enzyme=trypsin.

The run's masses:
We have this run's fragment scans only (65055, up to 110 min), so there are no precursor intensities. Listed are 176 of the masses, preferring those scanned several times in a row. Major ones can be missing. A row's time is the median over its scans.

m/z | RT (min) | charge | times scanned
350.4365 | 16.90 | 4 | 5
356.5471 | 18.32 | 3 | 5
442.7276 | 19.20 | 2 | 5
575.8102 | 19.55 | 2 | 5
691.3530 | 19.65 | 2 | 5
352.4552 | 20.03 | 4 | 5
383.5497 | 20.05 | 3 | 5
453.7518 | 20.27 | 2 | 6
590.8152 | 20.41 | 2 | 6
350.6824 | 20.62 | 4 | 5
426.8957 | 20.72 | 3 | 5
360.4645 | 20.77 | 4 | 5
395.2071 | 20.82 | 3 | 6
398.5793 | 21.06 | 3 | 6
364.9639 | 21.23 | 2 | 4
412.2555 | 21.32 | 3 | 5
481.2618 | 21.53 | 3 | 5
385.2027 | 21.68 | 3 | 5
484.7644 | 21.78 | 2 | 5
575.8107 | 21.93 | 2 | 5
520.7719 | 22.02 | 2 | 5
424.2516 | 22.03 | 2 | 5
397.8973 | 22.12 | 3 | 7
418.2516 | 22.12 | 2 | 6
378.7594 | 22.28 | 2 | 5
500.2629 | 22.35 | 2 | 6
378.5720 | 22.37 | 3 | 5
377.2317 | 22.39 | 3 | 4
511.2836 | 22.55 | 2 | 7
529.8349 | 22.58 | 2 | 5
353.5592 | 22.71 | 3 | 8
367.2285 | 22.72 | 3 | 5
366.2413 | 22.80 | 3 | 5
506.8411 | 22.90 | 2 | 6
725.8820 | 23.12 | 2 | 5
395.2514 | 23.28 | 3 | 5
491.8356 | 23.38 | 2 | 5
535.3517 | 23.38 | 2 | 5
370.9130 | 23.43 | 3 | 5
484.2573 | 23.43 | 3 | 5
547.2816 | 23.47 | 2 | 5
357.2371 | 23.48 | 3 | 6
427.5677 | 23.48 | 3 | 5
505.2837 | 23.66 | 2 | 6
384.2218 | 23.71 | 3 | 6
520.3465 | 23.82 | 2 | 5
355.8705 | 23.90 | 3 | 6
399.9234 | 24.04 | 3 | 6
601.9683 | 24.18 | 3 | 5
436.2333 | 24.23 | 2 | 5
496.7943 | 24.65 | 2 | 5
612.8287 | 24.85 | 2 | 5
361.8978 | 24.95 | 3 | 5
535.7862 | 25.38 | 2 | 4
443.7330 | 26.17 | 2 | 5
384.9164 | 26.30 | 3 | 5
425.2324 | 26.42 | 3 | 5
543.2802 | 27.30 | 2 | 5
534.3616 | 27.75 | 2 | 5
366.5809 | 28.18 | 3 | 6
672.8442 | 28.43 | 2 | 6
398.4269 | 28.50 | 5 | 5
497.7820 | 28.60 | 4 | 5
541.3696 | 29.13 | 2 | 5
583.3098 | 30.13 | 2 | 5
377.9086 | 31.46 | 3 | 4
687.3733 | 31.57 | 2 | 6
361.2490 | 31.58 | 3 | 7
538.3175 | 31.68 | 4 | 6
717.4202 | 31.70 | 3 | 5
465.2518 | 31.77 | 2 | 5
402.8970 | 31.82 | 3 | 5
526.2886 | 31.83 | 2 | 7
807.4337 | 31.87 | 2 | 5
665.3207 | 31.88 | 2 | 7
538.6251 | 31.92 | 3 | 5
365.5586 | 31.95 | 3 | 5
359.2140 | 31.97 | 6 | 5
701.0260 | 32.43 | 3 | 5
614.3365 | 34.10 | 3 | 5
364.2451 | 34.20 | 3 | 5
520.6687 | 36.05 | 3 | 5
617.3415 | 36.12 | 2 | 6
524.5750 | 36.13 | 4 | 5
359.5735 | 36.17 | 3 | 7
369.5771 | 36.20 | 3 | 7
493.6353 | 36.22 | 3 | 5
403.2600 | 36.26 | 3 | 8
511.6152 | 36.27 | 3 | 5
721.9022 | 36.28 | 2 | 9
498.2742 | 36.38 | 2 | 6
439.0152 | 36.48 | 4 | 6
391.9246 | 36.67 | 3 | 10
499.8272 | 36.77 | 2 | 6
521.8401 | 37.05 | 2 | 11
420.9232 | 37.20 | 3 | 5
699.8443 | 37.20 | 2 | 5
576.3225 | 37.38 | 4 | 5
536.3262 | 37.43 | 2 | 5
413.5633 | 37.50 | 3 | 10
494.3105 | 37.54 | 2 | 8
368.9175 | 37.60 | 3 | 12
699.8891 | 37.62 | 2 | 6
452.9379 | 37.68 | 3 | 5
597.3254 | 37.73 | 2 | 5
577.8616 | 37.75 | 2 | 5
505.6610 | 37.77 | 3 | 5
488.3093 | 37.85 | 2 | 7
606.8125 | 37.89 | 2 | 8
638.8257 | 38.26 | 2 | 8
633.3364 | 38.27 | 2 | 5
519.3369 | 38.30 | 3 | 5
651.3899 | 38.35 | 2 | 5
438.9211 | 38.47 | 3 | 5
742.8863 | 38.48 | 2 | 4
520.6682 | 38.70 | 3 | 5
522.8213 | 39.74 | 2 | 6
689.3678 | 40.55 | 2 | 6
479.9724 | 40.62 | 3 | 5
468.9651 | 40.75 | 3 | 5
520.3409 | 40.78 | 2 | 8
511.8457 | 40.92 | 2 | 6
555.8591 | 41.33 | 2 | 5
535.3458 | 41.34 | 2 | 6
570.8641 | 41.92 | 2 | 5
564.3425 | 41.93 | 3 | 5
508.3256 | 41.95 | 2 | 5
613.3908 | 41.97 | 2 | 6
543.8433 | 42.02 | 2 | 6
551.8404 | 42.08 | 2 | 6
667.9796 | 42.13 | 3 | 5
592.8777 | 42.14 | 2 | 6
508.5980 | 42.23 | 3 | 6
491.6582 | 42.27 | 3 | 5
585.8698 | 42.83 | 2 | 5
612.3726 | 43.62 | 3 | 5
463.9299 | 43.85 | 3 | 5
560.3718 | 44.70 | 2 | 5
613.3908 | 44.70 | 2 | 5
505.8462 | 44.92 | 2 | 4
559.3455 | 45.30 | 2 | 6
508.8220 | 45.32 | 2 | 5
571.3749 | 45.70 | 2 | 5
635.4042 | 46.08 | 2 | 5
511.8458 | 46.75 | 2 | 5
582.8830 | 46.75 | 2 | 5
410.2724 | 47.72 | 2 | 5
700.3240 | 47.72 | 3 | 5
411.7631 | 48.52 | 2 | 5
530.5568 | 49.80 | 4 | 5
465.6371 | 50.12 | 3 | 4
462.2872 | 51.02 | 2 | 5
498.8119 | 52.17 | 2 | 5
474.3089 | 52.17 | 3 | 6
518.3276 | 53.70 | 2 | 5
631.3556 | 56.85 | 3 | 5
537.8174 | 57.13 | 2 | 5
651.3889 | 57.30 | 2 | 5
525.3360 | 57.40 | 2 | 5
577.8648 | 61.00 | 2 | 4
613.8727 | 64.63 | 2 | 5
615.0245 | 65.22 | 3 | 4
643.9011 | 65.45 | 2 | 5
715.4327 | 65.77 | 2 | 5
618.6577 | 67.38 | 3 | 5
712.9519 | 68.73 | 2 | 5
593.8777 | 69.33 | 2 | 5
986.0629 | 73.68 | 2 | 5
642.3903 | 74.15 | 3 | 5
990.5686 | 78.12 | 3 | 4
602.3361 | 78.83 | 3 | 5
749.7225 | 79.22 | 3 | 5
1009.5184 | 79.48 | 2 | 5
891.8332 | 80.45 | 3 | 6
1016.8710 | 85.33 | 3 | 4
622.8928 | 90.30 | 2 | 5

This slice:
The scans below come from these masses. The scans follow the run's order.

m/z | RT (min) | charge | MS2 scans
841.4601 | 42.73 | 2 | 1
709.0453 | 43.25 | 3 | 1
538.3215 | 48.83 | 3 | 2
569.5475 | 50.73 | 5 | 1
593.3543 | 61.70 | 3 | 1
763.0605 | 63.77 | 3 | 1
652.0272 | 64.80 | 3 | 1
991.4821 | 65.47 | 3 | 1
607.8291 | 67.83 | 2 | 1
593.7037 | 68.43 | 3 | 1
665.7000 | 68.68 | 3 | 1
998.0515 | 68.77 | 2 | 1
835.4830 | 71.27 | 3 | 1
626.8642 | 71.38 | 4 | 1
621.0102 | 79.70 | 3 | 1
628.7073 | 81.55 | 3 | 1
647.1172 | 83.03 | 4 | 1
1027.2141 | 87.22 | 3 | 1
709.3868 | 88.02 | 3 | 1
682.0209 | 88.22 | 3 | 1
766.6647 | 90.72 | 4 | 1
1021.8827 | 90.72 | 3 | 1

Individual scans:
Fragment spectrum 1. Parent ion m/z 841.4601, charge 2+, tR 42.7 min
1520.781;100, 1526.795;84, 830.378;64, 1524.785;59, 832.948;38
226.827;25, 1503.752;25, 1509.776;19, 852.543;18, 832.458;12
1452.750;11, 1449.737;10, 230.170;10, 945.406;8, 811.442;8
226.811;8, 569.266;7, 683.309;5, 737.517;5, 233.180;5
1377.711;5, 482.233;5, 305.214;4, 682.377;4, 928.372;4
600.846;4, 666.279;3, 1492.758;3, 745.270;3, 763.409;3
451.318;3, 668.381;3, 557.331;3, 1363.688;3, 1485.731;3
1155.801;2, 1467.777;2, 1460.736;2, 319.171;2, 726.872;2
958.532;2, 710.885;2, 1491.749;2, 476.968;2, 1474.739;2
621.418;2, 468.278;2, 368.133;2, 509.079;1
Peak identities:
m/z 319.171: y3+
m/z 482.233: y4+
m/z 569.266: y5+
m/z 683.309: y6+
m/z 830.378: y7+
m/z 945.406: y8+
m/z 737.517: b1+
m/z 852.543: b2+
m/z 557.331: b4++
m/z 600.846: b5++
m/z 682.377: b6++
m/z 710.885: b7++
m/z 666.279: y6-NH3+
m/z 928.372: y8-NH3+
m/z 832.458: prec-H2O++
m/z 832.948: prec-NH3++
m/z 305.214: tag ion
ID: [TMTpro]-K[TMTpro]DFNSYGSR
Estimated probability: 0.99
Not ruled out: -

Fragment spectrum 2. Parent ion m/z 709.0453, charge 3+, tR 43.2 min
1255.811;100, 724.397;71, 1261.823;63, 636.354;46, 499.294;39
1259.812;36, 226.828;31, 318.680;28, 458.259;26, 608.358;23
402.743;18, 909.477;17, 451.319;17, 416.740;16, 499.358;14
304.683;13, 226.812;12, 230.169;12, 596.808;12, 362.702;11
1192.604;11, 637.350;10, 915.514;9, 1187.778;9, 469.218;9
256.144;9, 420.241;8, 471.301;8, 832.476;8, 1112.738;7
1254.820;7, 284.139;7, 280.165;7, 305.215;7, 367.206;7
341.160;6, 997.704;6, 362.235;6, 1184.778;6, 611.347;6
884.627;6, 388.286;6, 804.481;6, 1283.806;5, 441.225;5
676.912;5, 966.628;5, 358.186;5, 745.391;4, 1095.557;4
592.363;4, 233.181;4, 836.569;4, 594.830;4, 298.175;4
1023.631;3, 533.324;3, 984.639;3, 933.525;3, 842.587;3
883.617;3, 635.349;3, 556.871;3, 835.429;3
Peak identities:
m/z 451.319: y1+
m/z 611.347: y2+
m/z 724.397: y3+
m/z 362.702: y3++
m/z 909.477: y5+
m/z 1095.557: y6+
m/z 1192.604: y7+
m/z 596.808: y7++
m/z 745.391: y10++
m/z 362.235: b1+
m/z 499.294: b2+
m/z 636.354: b3+
m/z 318.680: b3++
m/z 367.206: b4++
m/z 832.476: b5+
m/z 416.740: b5++
m/z 933.525: b6+
m/z 835.429: y4-NH3+
m/z 915.514: b6-H2O+
m/z 458.259: b6-H2O++
m/z 471.301: a2+
m/z 608.358: a3+
m/z 804.481: a5+
m/z 256.144: internal PW-CO
m/z 280.165: internal PVT-H2O
m/z 284.139: internal PW
m/z 298.175: internal PVT
m/z 341.160: internal PWG
m/z 469.218: internal PWGQ
m/z 305.215: tag ion
ID: [TMTpro]-GHHPVTPWGQP[Oxidation]C[Carbamidomethyl]K[TMTpro]
Estimated probability: 0.90
Not ruled out: -

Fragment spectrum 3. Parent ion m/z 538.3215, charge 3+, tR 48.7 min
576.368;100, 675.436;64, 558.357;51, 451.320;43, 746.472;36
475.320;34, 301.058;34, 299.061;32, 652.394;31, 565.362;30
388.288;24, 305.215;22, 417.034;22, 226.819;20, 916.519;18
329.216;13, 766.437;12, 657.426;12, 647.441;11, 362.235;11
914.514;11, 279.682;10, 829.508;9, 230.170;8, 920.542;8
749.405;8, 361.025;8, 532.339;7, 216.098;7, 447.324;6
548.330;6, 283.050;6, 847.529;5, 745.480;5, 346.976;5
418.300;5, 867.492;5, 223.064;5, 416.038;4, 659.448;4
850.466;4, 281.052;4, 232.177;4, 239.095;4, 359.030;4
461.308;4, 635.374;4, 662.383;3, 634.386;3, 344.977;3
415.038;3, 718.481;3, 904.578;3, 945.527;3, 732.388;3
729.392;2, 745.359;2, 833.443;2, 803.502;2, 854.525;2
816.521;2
Peak identities:
m/z 451.320: y1+
m/z 565.362: y2+
m/z 652.394: y3+
m/z 766.437: y4+
m/z 867.492: y5+
m/z 362.235: b1+
m/z 475.320: b2+
m/z 576.368: b3+
m/z 675.436: b4+
m/z 746.472: b5+
m/z 548.330: y2-NH3+
m/z 634.386: y3-H2O+
m/z 635.374: y3-NH3+
m/z 749.405: y4-NH3+
m/z 850.466: y5-NH3+
m/z 558.357: b3-H2O+
m/z 657.426: b4-H2O+
m/z 829.508: b6-H2O+
m/z 447.324: a2+
m/z 647.441: a4+
m/z 718.481: a5+
m/z 216.098: internal TN
m/z 305.215: tag ion
ID: [TMTpro]-GITVATNSNK[TMTpro]
Estimated probability: 0.99
Not ruled out: -

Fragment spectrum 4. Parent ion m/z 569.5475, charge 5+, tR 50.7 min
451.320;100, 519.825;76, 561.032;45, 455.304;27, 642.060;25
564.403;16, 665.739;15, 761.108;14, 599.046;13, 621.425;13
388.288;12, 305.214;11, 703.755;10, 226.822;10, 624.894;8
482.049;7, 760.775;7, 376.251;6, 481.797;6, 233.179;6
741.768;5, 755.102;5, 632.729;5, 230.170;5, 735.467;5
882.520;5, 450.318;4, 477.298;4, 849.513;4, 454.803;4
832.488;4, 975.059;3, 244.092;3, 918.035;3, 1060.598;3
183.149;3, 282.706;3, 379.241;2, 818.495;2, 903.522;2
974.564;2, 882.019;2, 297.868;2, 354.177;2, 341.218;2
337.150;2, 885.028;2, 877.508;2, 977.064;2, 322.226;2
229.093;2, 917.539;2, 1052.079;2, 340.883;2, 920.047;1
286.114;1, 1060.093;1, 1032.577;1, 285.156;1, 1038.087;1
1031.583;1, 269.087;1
Peak identities:
m/z 451.320: y1+
m/z 564.403: y2+
m/z 282.706: y2++
m/z 621.425: y3+
m/z 735.467: y4+
m/z 849.513: y5+
m/z 376.251: b1+
m/z 477.298: b2+
m/z 455.304: b3++
m/z 519.825: b4++
m/z 624.894: b6++
m/z 561.032: b7+++
m/z 599.046: b8+++
m/z 642.060: b9+++
m/z 665.739: b10+++
m/z 703.755: b11+++
m/z 741.768: b12+++
m/z 760.775: b13+++
m/z 832.488: y5-NH3+
m/z 903.522: y6-NH3+
m/z 1031.583: y7-H2O+
m/z 229.093: internal NN
m/z 244.092: internal NE
m/z 285.156: internal NGL
m/z 286.114: internal NNG
m/z 305.214: tag ion
m/z 761.108: b13+++ isotope
ID: [TMTpro]-ATK[TMTpro]EPIK[TMTpro]NEANNGLK[TMTpro]
Estimated probability: 0.99
Not ruled out: -

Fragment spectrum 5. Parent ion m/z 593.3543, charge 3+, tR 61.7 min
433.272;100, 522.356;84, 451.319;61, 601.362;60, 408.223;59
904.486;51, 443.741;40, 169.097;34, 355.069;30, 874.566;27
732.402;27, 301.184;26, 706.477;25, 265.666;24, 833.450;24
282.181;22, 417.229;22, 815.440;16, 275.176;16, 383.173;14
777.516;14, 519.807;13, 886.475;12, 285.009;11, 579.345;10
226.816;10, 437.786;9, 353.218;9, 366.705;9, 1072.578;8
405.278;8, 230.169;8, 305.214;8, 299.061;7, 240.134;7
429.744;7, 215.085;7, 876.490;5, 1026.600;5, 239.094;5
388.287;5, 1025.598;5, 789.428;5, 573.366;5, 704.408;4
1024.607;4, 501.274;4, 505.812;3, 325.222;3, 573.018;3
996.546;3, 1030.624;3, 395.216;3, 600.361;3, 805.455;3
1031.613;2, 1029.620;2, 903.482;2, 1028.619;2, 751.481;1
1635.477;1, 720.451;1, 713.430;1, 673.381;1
Peak identities:
m/z 451.319: y1+
m/z 522.356: y2+
m/z 706.477: y4+
m/z 777.516: y5+
m/z 874.566: y6+
m/z 437.786: y6++
m/z 433.272: b1+
m/z 601.362: b3+
m/z 732.402: b4+
m/z 833.450: b5+
m/z 904.486: b6+
m/z 1072.578: b8+
m/z 1029.620: y8-NH3+
m/z 815.440: b5-H2O+
m/z 886.475: b6-H2O+
m/z 405.278: a1+
m/z 573.366: a3+
m/z 704.408: a4+
m/z 805.455: a5+
m/z 876.490: a6+
m/z 169.097: internal PA
m/z 240.134: internal APA
m/z 282.181: internal PAL
m/z 353.218: internal APAL
m/z 305.214: tag ion
ID: [TMTpro]-QPAMTAPALAAK[TMTpro]
Estimated probability: 0.99
Not ruled out: -

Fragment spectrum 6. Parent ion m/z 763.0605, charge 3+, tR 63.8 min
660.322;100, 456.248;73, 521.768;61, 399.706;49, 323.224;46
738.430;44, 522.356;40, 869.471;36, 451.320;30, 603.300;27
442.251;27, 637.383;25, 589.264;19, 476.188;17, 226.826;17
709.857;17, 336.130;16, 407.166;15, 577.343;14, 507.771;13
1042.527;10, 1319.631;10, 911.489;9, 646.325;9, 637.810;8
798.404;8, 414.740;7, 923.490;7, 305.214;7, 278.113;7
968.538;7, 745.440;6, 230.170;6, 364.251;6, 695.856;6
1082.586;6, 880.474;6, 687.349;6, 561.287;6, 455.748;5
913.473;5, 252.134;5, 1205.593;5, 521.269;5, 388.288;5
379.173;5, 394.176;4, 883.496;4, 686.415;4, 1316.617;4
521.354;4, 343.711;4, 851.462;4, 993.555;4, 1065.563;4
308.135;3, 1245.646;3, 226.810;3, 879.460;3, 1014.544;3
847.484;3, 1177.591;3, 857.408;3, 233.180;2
Peak identities:
m/z 451.320: y1+
m/z 522.356: y2+
m/z 637.383: y3+
m/z 738.430: y4+
m/z 869.471: y5+
m/z 968.538: y6+
m/z 1082.586: y7+
m/z 1245.646: y8+
m/z 798.404: b5+
m/z 399.706: b5++
m/z 911.489: b6+
m/z 456.248: b6++
m/z 1042.527: b7+
m/z 521.768: b7++
m/z 1205.593: b8+
m/z 603.300: b8++
m/z 1319.631: b9+
m/z 660.322: b9++
m/z 709.857: b10++
m/z 851.462: y5-H2O+
m/z 1065.563: y7-NH3+
m/z 883.496: a6+
m/z 1177.591: a8+
m/z 278.113: internal YN
m/z 305.214: tag ion
ID: [TMTpro]-Q[Ammonia-loss]SHASIMYNVMTDAK[TMTpro]
Estimated probability: 0.70
Not ruled out: something else, 0.30

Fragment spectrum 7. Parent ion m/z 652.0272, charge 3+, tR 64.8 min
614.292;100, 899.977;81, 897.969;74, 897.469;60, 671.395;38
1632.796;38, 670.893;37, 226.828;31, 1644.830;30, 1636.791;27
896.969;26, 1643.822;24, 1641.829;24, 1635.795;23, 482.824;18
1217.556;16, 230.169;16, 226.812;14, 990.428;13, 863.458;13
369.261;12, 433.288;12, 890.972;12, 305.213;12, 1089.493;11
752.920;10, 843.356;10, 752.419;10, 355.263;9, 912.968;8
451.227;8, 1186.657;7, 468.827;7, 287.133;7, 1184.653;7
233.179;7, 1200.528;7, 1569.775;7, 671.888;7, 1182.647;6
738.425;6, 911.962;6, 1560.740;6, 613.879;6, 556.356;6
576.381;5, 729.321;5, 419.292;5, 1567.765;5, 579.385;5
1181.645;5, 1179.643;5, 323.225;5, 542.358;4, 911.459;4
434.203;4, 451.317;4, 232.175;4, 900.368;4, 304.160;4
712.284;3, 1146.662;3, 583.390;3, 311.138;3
Peak identities:
m/z 304.160: y2+
m/z 451.227: y3+
m/z 614.292: y4+
m/z 729.321: y5+
m/z 843.356: y6+
m/z 990.428: y7+
m/z 1089.493: y8+
m/z 1217.556: y9+
m/z 369.261: b1++
m/z 433.288: b2++
m/z 482.824: b3++
m/z 556.356: b4++
m/z 670.893: b6++
m/z 752.419: b7++
m/z 287.133: y2-NH3+
m/z 434.203: y3-NH3+
m/z 712.284: y5-NH3+
m/z 1200.528: y9-NH3+
m/z 305.213: tag ion
m/z 671.395: b6++ isotope
m/z 752.920: b7++ isotope
ID: [TMTpro]-K[TMTpro]QVFNDYFER
Estimated probability: 0.99
Not ruled out: -

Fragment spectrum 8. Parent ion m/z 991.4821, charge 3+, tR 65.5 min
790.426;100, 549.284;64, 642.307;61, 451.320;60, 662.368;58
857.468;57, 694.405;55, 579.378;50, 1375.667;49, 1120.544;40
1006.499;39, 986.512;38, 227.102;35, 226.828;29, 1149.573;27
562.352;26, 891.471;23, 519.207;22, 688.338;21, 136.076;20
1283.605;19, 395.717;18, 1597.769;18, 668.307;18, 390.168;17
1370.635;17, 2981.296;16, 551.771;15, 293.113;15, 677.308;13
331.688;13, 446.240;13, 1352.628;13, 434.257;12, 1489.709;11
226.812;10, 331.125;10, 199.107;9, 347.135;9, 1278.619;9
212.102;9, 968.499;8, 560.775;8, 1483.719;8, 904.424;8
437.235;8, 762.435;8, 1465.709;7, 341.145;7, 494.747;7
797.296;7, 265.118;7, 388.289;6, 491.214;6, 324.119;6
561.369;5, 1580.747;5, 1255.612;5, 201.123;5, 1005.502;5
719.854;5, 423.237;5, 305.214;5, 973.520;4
Peak identities:
m/z 451.320: y1+
m/z 579.378: y2+
m/z 694.405: y3+
m/z 857.468: y4+
m/z 986.512: y5+
m/z 1149.573: y6+
m/z 1278.619: y7+
m/z 1375.667: y8+
m/z 688.338: y8++
m/z 1489.709: y9+
m/z 434.257: b1+
m/z 549.284: b2+
m/z 662.368: b3+
m/z 790.426: b4+
m/z 891.471: b5+
m/z 1006.499: b6+
m/z 1120.544: b7+
m/z 1283.605: b8+
m/z 1370.635: b9+
m/z 1483.719: b10+
m/z 1597.769: b11+
m/z 561.369: y2-H2O+
m/z 562.352: y2-NH3+
m/z 968.499: y5-H2O+
m/z 1352.628: b9-H2O+
m/z 1465.709: b10-H2O+
m/z 1580.747: b11-NH3+
m/z 762.435: a4+
m/z 1255.612: a8+
m/z 199.107: internal PE-CO
m/z 201.123: internal SL
m/z 212.102: internal NP
m/z 227.102: internal PE
m/z 265.118: internal EY-CO
m/z 293.113: internal EY
m/z 331.125: internal TDN
m/z 341.145: internal NPE
m/z 390.168: internal PEY
m/z 519.207: internal PEYE
m/z 797.296: internal PEYEYD
m/z 136.076: immonium Y
m/z 305.214: tag ion
ID: [TMTpro]-EDIQTDNYSLNPEYEYDQK[TMTpro]
Estimated probability: 0.99
Not ruled out: -

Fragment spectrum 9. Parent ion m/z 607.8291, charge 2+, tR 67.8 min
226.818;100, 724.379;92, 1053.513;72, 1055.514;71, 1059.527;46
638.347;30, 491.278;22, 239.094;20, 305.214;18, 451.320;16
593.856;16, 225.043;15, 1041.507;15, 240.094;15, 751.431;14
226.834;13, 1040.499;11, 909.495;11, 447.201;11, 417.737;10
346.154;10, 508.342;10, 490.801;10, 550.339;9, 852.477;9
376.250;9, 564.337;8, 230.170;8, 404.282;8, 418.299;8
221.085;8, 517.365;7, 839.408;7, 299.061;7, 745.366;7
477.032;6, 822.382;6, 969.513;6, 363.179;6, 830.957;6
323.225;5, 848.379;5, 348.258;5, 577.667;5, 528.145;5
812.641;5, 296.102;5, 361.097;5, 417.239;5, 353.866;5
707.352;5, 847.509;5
Peak identities:
m/z 363.179: y3+
m/z 724.379: y6+
m/z 839.408: y7+
m/z 376.250: b1+
m/z 491.278: b2+
m/z 638.347: b3+
m/z 751.431: b4+
m/z 852.477: b5+
m/z 909.495: b6+
m/z 346.154: y3-NH3+
m/z 447.201: y4-NH3+
m/z 707.352: y6-NH3+
m/z 822.382: y7-NH3+
m/z 348.258: a1+
m/z 305.214: tag ion
ID: [TMTpro]-ADFLTGMR
Estimated probability: 0.99
Not ruled out: -

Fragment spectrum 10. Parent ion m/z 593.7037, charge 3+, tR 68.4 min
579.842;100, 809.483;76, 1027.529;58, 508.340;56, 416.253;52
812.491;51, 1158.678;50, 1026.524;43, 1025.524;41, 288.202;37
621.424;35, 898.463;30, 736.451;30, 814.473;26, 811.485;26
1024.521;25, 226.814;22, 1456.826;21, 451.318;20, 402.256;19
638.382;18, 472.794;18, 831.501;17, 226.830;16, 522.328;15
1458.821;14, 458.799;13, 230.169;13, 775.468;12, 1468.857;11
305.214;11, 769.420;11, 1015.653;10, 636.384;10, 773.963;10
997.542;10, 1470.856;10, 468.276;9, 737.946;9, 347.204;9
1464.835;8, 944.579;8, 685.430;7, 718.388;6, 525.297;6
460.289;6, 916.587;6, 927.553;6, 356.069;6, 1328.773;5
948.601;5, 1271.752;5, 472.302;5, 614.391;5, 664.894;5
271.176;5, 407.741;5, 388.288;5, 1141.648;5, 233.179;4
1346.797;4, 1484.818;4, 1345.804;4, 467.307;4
Peak identities:
m/z 451.318: y1+
m/z 508.340: y2+
m/z 621.424: y3+
m/z 736.451: y4+
m/z 948.601: y6+
m/z 831.501: b5+
m/z 416.253: b5++
m/z 944.579: b6+
m/z 472.794: b6++
m/z 522.328: b7++
m/z 1158.678: b8+
m/z 579.842: b8++
m/z 1271.752: b9+
m/z 636.384: b9++
m/z 1328.773: b10+
m/z 664.894: b10++
m/z 614.391: b3-NH3+
m/z 685.430: b4-NH3+
m/z 814.473: b5-NH3+
m/z 407.741: b5-NH3++
m/z 927.553: b6-NH3+
m/z 1141.648: b8-NH3+
m/z 916.587: a6+
m/z 305.214: tag ion
ID: [TMTpro]-RLGAEIVDLGK[TMTpro]
Estimated probability: 0.99
Not ruled out: -

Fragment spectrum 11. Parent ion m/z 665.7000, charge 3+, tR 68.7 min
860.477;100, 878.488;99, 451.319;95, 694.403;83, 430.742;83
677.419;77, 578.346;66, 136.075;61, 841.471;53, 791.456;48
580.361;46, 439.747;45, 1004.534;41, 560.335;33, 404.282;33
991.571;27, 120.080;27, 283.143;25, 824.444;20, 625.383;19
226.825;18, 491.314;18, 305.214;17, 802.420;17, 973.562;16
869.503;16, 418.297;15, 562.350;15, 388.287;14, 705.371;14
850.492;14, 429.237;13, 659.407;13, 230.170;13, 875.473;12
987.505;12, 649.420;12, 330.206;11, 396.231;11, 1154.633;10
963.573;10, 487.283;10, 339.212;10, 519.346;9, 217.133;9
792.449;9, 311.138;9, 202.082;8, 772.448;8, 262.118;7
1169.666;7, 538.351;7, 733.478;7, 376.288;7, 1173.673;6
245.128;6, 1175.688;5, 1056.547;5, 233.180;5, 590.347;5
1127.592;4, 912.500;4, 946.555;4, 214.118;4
Peak identities:
m/z 451.319: y1+
m/z 580.361: y2+
m/z 694.403: y3+
m/z 841.471: y4+
m/z 1004.534: y5+
m/z 404.282: b1+
m/z 491.314: b2+
m/z 578.346: b3+
m/z 677.419: b4+
m/z 791.456: b5+
m/z 878.488: b6+
m/z 991.571: b7+
m/z 1154.633: b8+
m/z 562.350: y2-H2O+
m/z 824.444: y4-NH3+
m/z 987.505: y5-NH3+
m/z 560.335: b3-H2O+
m/z 659.407: b4-H2O+
m/z 860.477: b6-H2O+
m/z 973.562: b7-H2O+
m/z 376.288: a1+
m/z 649.420: a4+
m/z 850.492: a6+
m/z 963.573: a7+
m/z 202.082: internal NS
m/z 214.118: internal VN
m/z 262.118: internal FN
m/z 283.143: internal YF-CO
m/z 311.138: internal YF
m/z 120.080: immonium F
m/z 136.075: immonium Y
m/z 305.214: tag ion
ID: [TMTpro]-VSSVNSIYFNEK[TMTpro]
Estimated probability: 0.90
Not ruled out: -

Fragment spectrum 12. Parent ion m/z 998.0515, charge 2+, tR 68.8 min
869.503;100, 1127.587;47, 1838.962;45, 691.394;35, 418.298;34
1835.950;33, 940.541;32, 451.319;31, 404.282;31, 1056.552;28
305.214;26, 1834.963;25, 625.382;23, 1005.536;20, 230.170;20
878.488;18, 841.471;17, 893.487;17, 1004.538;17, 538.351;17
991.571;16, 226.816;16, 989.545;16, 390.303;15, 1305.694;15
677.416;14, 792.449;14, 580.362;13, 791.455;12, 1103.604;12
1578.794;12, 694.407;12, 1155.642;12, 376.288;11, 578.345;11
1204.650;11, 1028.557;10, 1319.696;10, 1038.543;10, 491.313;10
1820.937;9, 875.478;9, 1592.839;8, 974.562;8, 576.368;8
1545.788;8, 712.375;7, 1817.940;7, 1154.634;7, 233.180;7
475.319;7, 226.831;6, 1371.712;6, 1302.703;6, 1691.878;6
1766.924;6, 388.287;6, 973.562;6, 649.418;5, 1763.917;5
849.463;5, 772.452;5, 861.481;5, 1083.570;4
Same neutral mass as scan 11, at another charge and at about the same time. Recurring here: that scan's b6+, b7+, b8+, y1+, y2+, y3+, y4+ and y5+.
Peak identities:
m/z 451.319: y1+
m/z 580.362: y2+
m/z 694.407: y3+
m/z 841.471: y4+
m/z 1004.538: y5+
m/z 1204.650: y7+
m/z 404.282: b1+
m/z 491.313: b2+
m/z 578.345: b3+
m/z 677.416: b4+
m/z 791.455: b5+
m/z 878.488: b6+
m/z 991.571: b7+
m/z 1154.634: b8+
m/z 973.562: b7-H2O+
m/z 376.288: a1+
m/z 649.418: a4+
m/z 989.545: prec-NH3++
m/z 305.214: tag ion
m/z 1005.536: y5+ isotope
ID: [TMTpro]-VSSVNSIYFNEK[TMTpro]
Estimated probability: 0.99
Not ruled out: -

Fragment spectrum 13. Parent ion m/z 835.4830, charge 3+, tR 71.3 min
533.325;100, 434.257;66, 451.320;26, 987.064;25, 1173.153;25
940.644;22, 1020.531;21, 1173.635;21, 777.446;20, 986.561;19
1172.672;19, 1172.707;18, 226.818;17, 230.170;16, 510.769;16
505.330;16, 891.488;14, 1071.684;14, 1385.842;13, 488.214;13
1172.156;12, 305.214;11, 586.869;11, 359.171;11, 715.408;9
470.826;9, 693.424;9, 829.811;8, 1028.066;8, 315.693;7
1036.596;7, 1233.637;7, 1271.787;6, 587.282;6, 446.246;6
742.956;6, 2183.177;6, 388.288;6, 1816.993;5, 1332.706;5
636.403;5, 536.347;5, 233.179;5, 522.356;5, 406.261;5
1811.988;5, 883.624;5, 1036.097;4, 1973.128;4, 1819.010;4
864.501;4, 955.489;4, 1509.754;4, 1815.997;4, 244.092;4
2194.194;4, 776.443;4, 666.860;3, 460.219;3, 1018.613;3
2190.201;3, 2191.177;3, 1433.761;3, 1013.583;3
Peak identities:
m/z 451.320: y1+
m/z 883.624: y2+
m/z 940.644: y3+
m/z 470.826: y3++
m/z 1071.684: y4+
m/z 536.347: y4++
m/z 586.869: y5++
m/z 1271.787: y6+
m/z 636.403: y6++
m/z 1385.842: y7+
m/z 693.424: y7++
m/z 742.956: y8++
m/z 864.501: y10++
m/z 986.561: y12++
m/z 1036.097: y13++
m/z 434.257: b1+
m/z 533.325: b2+
m/z 777.446: b4+
m/z 891.488: b5+
m/z 1020.531: b6+
m/z 1233.637: b8+
m/z 1332.706: b9+
m/z 1433.761: b10+
m/z 406.261: a1+
m/z 505.330: a2+
m/z 829.811: prec-NH3+++
m/z 244.092: internal NE
m/z 359.171: internal PFN
m/z 488.214: internal PFNE
m/z 587.282: internal PFNEV
m/z 305.214: tag ion
m/z 987.064: y12++ isotope
m/z 1036.596: y13++ isotope
ID: [TMTpro]-EVPFNEVNVTMGK[TMTpro]K[TMTpro]
Estimated probability: 0.99
Not ruled out: -

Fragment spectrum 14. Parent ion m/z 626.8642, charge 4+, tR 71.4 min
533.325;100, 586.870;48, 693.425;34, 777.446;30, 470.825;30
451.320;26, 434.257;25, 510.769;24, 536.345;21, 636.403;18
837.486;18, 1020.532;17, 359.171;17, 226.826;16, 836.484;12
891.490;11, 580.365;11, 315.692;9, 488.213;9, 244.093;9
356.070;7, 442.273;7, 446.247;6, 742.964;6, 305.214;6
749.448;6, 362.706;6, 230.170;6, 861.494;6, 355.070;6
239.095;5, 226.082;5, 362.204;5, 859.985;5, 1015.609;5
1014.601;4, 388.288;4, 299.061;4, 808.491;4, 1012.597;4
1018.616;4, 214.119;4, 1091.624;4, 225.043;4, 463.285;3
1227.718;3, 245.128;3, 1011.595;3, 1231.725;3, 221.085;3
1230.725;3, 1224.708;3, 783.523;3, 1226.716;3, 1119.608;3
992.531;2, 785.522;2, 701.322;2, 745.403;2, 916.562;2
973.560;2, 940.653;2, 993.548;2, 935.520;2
Same neutral mass as scan 13, at another charge and at about the same time. The peaks in common include scan 13's b6+, y1+, y3++, y4++, y5++, y6++, y7++ and y8++.
Peak identities:
m/z 451.320: y1+
m/z 470.825: y3++
m/z 536.345: y4++
m/z 586.870: y5++
m/z 636.403: y6++
m/z 693.425: y7++
m/z 742.964: y8++
m/z 434.257: b1+
m/z 533.325: b2+
m/z 777.446: b4+
m/z 891.490: b5+
m/z 1020.532: b6+
m/z 1119.608: b7+
m/z 749.448: a4+
m/z 992.531: a6+
m/z 214.119: internal VN
m/z 226.082: internal NE-H2O
m/z 244.093: internal NE
m/z 245.128: internal PF
m/z 359.171: internal PFN
m/z 488.213: internal PFNE
m/z 701.322: internal PFNEVN
m/z 305.214: tag ion
ID: [TMTpro]-EVPFNEVNVTMGK[TMTpro]K[TMTpro]
Estimated probability: 0.99
Not ruled out: -

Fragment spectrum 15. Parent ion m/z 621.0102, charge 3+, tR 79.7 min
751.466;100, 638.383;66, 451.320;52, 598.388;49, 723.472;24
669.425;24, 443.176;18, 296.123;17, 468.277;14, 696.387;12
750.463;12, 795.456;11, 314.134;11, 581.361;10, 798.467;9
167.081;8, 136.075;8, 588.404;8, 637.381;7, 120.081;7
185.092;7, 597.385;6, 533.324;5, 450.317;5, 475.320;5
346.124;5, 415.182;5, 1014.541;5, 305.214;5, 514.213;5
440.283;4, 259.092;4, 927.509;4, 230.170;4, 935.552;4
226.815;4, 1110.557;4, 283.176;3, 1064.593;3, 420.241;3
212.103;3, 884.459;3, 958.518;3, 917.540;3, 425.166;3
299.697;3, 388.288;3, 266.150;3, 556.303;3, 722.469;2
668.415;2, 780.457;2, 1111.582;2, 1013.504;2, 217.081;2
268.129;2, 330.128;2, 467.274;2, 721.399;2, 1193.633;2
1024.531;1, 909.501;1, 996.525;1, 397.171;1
Peak identities:
m/z 721.399: y6+
m/z 884.459: y7+
m/z 1013.504: y8+
m/z 1110.557: y9+
m/z 475.320: b2+
m/z 588.404: b3+
m/z 751.466: b4+
m/z 723.472: a4+
m/z 120.081: immonium F
m/z 136.075: immonium Y
m/z 305.214: tag ion
ID: [TMTpro]-AVLYPEYVQTFAR
Estimated probability: 0.95
Not ruled out: -
Probably mixed in: [TMTpro]-YLGLPSEEAFK[TMTpro]/3 at m/z 621.36, with y1+ 451.320, b2+ 581.361, y2+ 598.388, b3+ 638.383, y3+ 669.425, y4+ 798.467, y5+ 927.509, b6+ 935.552, y6+ 1014.541, b7+ 1064.593, b8+ 1193.633

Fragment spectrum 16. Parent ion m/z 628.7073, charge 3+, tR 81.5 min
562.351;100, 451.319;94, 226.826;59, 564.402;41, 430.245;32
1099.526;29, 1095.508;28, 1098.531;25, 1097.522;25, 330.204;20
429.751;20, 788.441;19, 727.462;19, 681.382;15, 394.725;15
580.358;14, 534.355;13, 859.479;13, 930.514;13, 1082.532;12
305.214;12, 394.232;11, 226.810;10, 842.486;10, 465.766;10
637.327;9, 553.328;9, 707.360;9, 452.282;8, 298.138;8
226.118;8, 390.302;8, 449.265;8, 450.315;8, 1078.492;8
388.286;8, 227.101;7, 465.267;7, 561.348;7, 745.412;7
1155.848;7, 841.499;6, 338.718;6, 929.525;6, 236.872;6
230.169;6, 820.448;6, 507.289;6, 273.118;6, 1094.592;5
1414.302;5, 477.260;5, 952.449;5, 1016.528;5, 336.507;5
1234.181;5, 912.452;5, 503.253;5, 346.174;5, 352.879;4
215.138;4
Peak identities:
m/z 451.319: y1+
m/z 564.402: y2+
m/z 727.462: y3+
m/z 841.499: y4+
m/z 449.265: b2+
m/z 562.351: b3+
m/z 788.441: b5+
m/z 859.479: b6+
m/z 930.514: b7+
m/z 534.355: a3+
m/z 298.138: internal PQ[Deamidated]A
m/z 305.214: tag ion
ID: [TMTpro]-SGLPQ[Deamidated]AALNYIK[TMTpro]
Estimated probability: 0.99
Not ruled out: -

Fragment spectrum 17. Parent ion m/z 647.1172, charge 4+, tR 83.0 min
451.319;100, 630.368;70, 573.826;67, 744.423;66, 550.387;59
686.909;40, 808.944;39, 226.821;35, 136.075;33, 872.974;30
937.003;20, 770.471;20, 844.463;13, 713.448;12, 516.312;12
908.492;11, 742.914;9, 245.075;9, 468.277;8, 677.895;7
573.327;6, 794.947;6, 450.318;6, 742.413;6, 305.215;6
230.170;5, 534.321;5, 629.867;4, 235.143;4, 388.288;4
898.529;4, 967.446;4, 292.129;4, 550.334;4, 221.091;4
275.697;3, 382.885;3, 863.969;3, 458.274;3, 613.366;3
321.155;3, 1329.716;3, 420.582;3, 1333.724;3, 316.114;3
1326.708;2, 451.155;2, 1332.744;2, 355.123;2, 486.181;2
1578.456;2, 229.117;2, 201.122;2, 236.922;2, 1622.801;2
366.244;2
Peak identities:
m/z 451.319: y1+
m/z 550.387: y2+
m/z 275.697: y2++
m/z 713.448: y3+
m/z 770.471: y4+
m/z 898.529: y6+
m/z 1326.708: y10+
m/z 468.277: b1+
m/z 516.312: b3++
m/z 573.826: b4++
m/z 630.368: b5++
m/z 686.909: b6++
m/z 744.423: b7++
m/z 808.944: b8++
m/z 844.463: b9++
m/z 872.974: b10++
m/z 908.492: b11++
m/z 937.003: b12++
m/z 863.969: b10-H2O++
m/z 201.122: internal DL-CO
m/z 221.091: internal GY
m/z 229.117: internal DL
m/z 245.075: internal DE
m/z 292.129: internal AGY
m/z 316.114: internal DEA
m/z 136.075: immonium Y
m/z 305.215: tag ion
ID: [TMTpro]-YMK[TMTpro]DLLDEAGAGYVK[TMTpro]
Estimated probability: 0.99
Not ruled out: -

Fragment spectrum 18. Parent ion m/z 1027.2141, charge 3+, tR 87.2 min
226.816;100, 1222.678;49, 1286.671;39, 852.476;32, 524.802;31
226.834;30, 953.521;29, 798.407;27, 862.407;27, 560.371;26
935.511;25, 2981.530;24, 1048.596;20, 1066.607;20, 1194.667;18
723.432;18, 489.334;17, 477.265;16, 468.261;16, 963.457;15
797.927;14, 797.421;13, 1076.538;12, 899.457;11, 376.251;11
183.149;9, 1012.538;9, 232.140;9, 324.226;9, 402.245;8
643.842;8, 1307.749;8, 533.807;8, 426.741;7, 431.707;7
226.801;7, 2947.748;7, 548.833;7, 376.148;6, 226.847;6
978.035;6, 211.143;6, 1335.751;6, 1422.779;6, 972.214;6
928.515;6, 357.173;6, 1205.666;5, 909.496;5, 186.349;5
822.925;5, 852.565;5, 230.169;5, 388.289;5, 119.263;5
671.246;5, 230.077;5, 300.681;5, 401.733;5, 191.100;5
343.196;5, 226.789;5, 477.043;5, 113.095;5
Peak identities:
m/z 232.140: y2+
m/z 402.245: y4+
m/z 862.407: y8+
m/z 431.707: y8++
m/z 963.457: y9+
m/z 1076.538: y10+
m/z 1286.671: y12+
m/z 643.842: y12++
m/z 376.251: b1+
m/z 489.334: b2+
m/z 560.371: b3+
m/z 723.432: b4+
m/z 852.476: b5+
m/z 953.521: b6+
m/z 1066.607: b7+
m/z 1194.667: b8+
m/z 1307.749: b9+
m/z 1422.779: b10+
m/z 798.407: y8-CH4SO+
m/z 899.457: y9-CH4SO+
m/z 1012.538: y10-CH4SO+
m/z 1222.678: y12-CH4SO+
m/z 1335.751: y13-CH4SO+
m/z 935.511: b6-H2O+
m/z 1048.596: b7-H2O+
m/z 183.149: internal LP-CO
m/z 211.143: internal LP
m/z 230.077: internal DN
m/z 324.226: internal LPL
m/z 343.196: internal TIQ
m/z 357.173: internal QLD
ID: [TMTpro]-AIAYETIQLDNGSLPLLTPM[Oxidation]SEVAGR
Estimated probability: 0.99
Not ruled out: -

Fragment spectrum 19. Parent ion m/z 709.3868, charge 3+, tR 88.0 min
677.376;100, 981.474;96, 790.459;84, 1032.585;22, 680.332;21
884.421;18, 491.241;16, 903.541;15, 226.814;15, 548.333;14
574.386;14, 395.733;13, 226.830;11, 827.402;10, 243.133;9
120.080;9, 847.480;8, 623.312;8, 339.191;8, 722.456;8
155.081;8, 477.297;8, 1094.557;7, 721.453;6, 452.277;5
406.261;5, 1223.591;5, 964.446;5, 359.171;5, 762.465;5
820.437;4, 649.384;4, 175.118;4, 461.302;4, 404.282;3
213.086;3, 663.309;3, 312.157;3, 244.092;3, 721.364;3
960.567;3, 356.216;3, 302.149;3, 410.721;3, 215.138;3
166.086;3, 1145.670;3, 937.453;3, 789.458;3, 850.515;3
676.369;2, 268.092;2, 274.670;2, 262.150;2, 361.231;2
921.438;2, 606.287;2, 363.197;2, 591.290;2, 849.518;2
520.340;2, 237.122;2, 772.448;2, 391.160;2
Peak identities:
m/z 175.118: y1+
m/z 262.150: y2+
m/z 363.197: y3+
m/z 623.312: y5+
m/z 312.157: y5++
m/z 680.332: y6+
m/z 827.402: y7+
m/z 884.421: y8+
m/z 981.474: y9+
m/z 491.241: y9++
m/z 1094.557: y10+
m/z 1223.591: y11+
m/z 406.261: b1+
m/z 477.297: b2+
m/z 548.333: b3+
m/z 677.376: b4+
m/z 790.459: b5+
m/z 903.541: b6+
m/z 1032.585: b7+
m/z 1145.670: b8+
m/z 606.287: y5-NH3+
m/z 663.309: y6-NH3+
m/z 964.446: y9-NH3+
m/z 772.448: b5-H2O+
m/z 520.340: a3+
m/z 649.384: a4+
m/z 762.465: a5+
m/z 155.081: internal PG
m/z 215.138: internal EL-CO
m/z 243.133: internal EL
m/z 302.149: internal PGF
m/z 356.216: internal ELL
m/z 359.171: internal PGFG
m/z 120.080: immonium F
ID: [TMTpro]-TAAELLELPGFGPYTSR
Estimated probability: 0.99
Not ruled out: -

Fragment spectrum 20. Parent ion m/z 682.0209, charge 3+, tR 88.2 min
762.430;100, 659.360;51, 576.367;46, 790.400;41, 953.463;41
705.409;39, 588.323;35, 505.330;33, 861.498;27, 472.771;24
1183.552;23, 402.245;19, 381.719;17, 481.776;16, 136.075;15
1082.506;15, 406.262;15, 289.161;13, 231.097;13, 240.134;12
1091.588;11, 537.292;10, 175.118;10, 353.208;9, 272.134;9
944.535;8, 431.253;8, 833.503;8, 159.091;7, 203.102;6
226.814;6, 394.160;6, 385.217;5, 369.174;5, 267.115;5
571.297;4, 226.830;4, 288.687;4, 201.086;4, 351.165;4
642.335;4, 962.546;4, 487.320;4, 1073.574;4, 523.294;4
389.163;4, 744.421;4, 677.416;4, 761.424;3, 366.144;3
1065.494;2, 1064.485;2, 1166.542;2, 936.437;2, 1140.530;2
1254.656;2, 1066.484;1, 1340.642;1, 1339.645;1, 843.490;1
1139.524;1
Peak identities:
m/z 175.118: y1+
m/z 289.161: y2+
m/z 402.245: y3+
m/z 588.323: y4+
m/z 659.360: y5+
m/z 790.400: y6+
m/z 953.463: y7+
m/z 1082.506: y8+
m/z 1183.552: y9+
m/z 1339.645: y11+
m/z 406.262: b1+
m/z 505.330: b2+
m/z 576.367: b3+
m/z 705.409: b4+
m/z 762.430: b5+
m/z 861.498: b6+
m/z 962.546: b7+
m/z 1091.588: b8+
m/z 1254.656: b9+
m/z 272.134: y2-NH3+
m/z 385.217: y3-NH3+
m/z 571.297: y4-NH3+
m/z 642.335: y5-NH3+
m/z 936.437: y7-NH3+
m/z 487.320: b2-H2O+
m/z 744.421: b5-H2O+
m/z 843.490: b6-H2O+
m/z 944.535: b7-H2O+
m/z 1073.574: b8-H2O+
m/z 677.416: a4+
m/z 833.503: a6+
m/z 201.086: internal AE
m/z 203.102: internal TE-CO
m/z 231.097: internal TE
m/z 366.144: internal YMA
m/z 389.163: internal MAW
m/z 394.160: internal TEY
m/z 136.075: immonium Y
m/z 159.091: immonium W
m/z 1340.642: y11+ isotope
ID: [TMTpro]-TVAEGVTEYMAWLNR
Estimated probability: 0.99
Not ruled out: -

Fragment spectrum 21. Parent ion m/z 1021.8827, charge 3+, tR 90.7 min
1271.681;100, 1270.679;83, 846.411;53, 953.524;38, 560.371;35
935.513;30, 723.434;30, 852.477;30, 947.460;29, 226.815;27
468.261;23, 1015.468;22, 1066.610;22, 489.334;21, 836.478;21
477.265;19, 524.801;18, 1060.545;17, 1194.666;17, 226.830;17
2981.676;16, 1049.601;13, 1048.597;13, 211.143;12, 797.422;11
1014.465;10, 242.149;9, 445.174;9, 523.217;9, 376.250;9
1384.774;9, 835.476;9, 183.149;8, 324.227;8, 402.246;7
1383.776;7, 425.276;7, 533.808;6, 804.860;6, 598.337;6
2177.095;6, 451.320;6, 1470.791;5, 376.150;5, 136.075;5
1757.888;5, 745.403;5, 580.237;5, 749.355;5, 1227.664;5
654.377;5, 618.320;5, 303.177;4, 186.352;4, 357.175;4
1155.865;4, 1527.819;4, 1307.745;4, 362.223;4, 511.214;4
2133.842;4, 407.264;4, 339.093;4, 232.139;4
Compared with scan 18, the neutral mass is about 15.99 Da lighter. Shared peaks include that scan's b4+, b5+, b6+, b7+, b8+, b9+, y2+ and y4+. Shifted by that mass: scan 18's y8+ to 846.411, y9+ to 947.460, y10+ to 1060.545, y12+ to 1270.679.
Peak identities:
m/z 232.139: y2+
m/z 303.177: y3+
m/z 402.246: y4+
m/z 618.320: y6+
m/z 749.355: y7+
m/z 846.411: y8+
m/z 947.460: y9+
m/z 1060.545: y10+
m/z 1270.679: y12+
m/z 1470.791: y14+
m/z 1527.819: y15+
m/z 376.250: b1+
m/z 489.334: b2+
m/z 560.371: b3+
m/z 723.434: b4+
m/z 852.477: b5+
m/z 953.524: b6+
m/z 1066.610: b7+
m/z 1194.666: b8+
m/z 1307.745: b9+
m/z 935.513: b6-H2O+
m/z 1048.597: b7-H2O+
m/z 183.149: internal LP-CO
m/z 211.143: internal LP
m/z 242.149: internal IQ
m/z 324.227: internal LPL
m/z 357.175: internal QLD
m/z 425.276: internal PLLT
m/z 445.174: internal PMSE
m/z 136.075: immonium Y
m/z 1049.601: b7-H2O+ isotope
m/z 1271.681: y12+ isotope
ID: [TMTpro]-AIAYETIQLDNGSLPLLTPMSEVAGR
Estimated probability: 0.99
Not ruled out: -

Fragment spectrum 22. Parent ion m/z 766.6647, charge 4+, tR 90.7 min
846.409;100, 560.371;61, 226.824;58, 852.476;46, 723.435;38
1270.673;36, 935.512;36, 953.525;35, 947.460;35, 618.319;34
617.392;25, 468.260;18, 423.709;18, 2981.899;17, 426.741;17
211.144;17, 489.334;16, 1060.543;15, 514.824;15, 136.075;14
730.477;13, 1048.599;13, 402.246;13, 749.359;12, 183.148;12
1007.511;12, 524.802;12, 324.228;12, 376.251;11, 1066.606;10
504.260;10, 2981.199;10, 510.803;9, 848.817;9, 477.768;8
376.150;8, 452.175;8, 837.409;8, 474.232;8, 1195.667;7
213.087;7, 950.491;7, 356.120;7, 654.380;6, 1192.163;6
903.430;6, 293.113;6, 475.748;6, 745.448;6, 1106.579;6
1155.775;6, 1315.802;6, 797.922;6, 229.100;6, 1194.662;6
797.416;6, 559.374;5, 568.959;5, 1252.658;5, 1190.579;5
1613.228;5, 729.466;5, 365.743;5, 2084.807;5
The same neutral mass as scan 21, in a different charge state and at about the same time. The peaks in common include that scan's b8+, y4+, y6+, y7+, y8+, y9+, y10+ and y12+.
Peak identities:
m/z 402.246: y4+
m/z 618.319: y6+
m/z 749.359: y7+
m/z 846.409: y8+
m/z 423.709: y8++
m/z 947.460: y9+
m/z 474.232: y9++
m/z 1060.543: y10+
m/z 1270.673: y12+
m/z 1106.579: y21++
m/z 376.251: b1+
m/z 489.334: b2+
m/z 560.371: b3+
m/z 723.435: b4+
m/z 852.476: b5+
m/z 953.525: b6+
m/z 1066.606: b7+
m/z 1194.662: b8+
m/z 935.512: b6-H2O+
m/z 1048.599: b7-H2O+
m/z 183.148: internal LP-CO
m/z 211.144: internal LP
m/z 229.100: internal PM
m/z 293.113: internal YE
m/z 324.228: internal LPL
m/z 136.075: immonium Y
m/z 1195.667: b8+ isotope
ID: [TMTpro]-AIAYETIQLDNGSLPLLTPMSEVAGR
Estimated probability: 0.99
Not ruled out: -

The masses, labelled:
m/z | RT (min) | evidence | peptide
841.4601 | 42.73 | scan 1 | [TMTpro]-K[TMTpro]DFNSYGSR
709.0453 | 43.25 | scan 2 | [TMTpro]-GHHPVTPWGQP[Oxidation]C[Carbamidomethyl]K[TMTpro]
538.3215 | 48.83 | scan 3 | [TMTpro]-GITVATNSNK[TMTpro]
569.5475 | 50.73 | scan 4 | [TMTpro]-ATK[TMTpro]EPIK[TMTpro]NEANNGLK[TMTpro]
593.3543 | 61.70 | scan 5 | [TMTpro]-QPAMTAPALAAK[TMTpro]
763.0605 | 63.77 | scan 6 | [TMTpro]-Q[Ammonia-loss]SHASIMYNVMTDAK[TMTpro] (uncertain)
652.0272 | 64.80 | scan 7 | [TMTpro]-K[TMTpro]QVFNDYFER
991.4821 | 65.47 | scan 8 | [TMTpro]-EDIQTDNYSLNPEYEYDQK[TMTpro]
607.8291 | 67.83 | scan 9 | [TMTpro]-ADFLTGMR
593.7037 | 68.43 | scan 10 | [TMTpro]-RLGAEIVDLGK[TMTpro]
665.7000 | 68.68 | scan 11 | [TMTpro]-VSSVNSIYFNEK[TMTpro]
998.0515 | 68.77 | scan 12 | [TMTpro]-VSSVNSIYFNEK[TMTpro]
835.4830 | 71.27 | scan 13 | [TMTpro]-EVPFNEVNVTMGK[TMTpro]K[TMTpro]
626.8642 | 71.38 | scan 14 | [TMTpro]-EVPFNEVNVTMGK[TMTpro]K[TMTpro]
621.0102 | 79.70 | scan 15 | [TMTpro]-AVLYPEYVQTFAR
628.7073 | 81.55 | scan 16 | [TMTpro]-SGLPQ[Deamidated]AALNYIK[TMTpro]
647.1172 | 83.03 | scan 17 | [TMTpro]-YMK[TMTpro]DLLDEAGAGYVK[TMTpro]
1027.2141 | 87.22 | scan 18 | [TMTpro]-AIAYETIQLDNGSLPLLTPM[Oxidation]SEVAGR
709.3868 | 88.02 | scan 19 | [TMTpro]-TAAELLELPGFGPYTSR
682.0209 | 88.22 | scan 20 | [TMTpro]-TVAEGVTEYMAWLNR
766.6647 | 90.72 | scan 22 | [TMTpro]-AIAYETIQLDNGSLPLLTPMSEVAGR
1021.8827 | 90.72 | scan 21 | [TMTpro]-AIAYETIQLDNGSLPLLTPMSEVAGR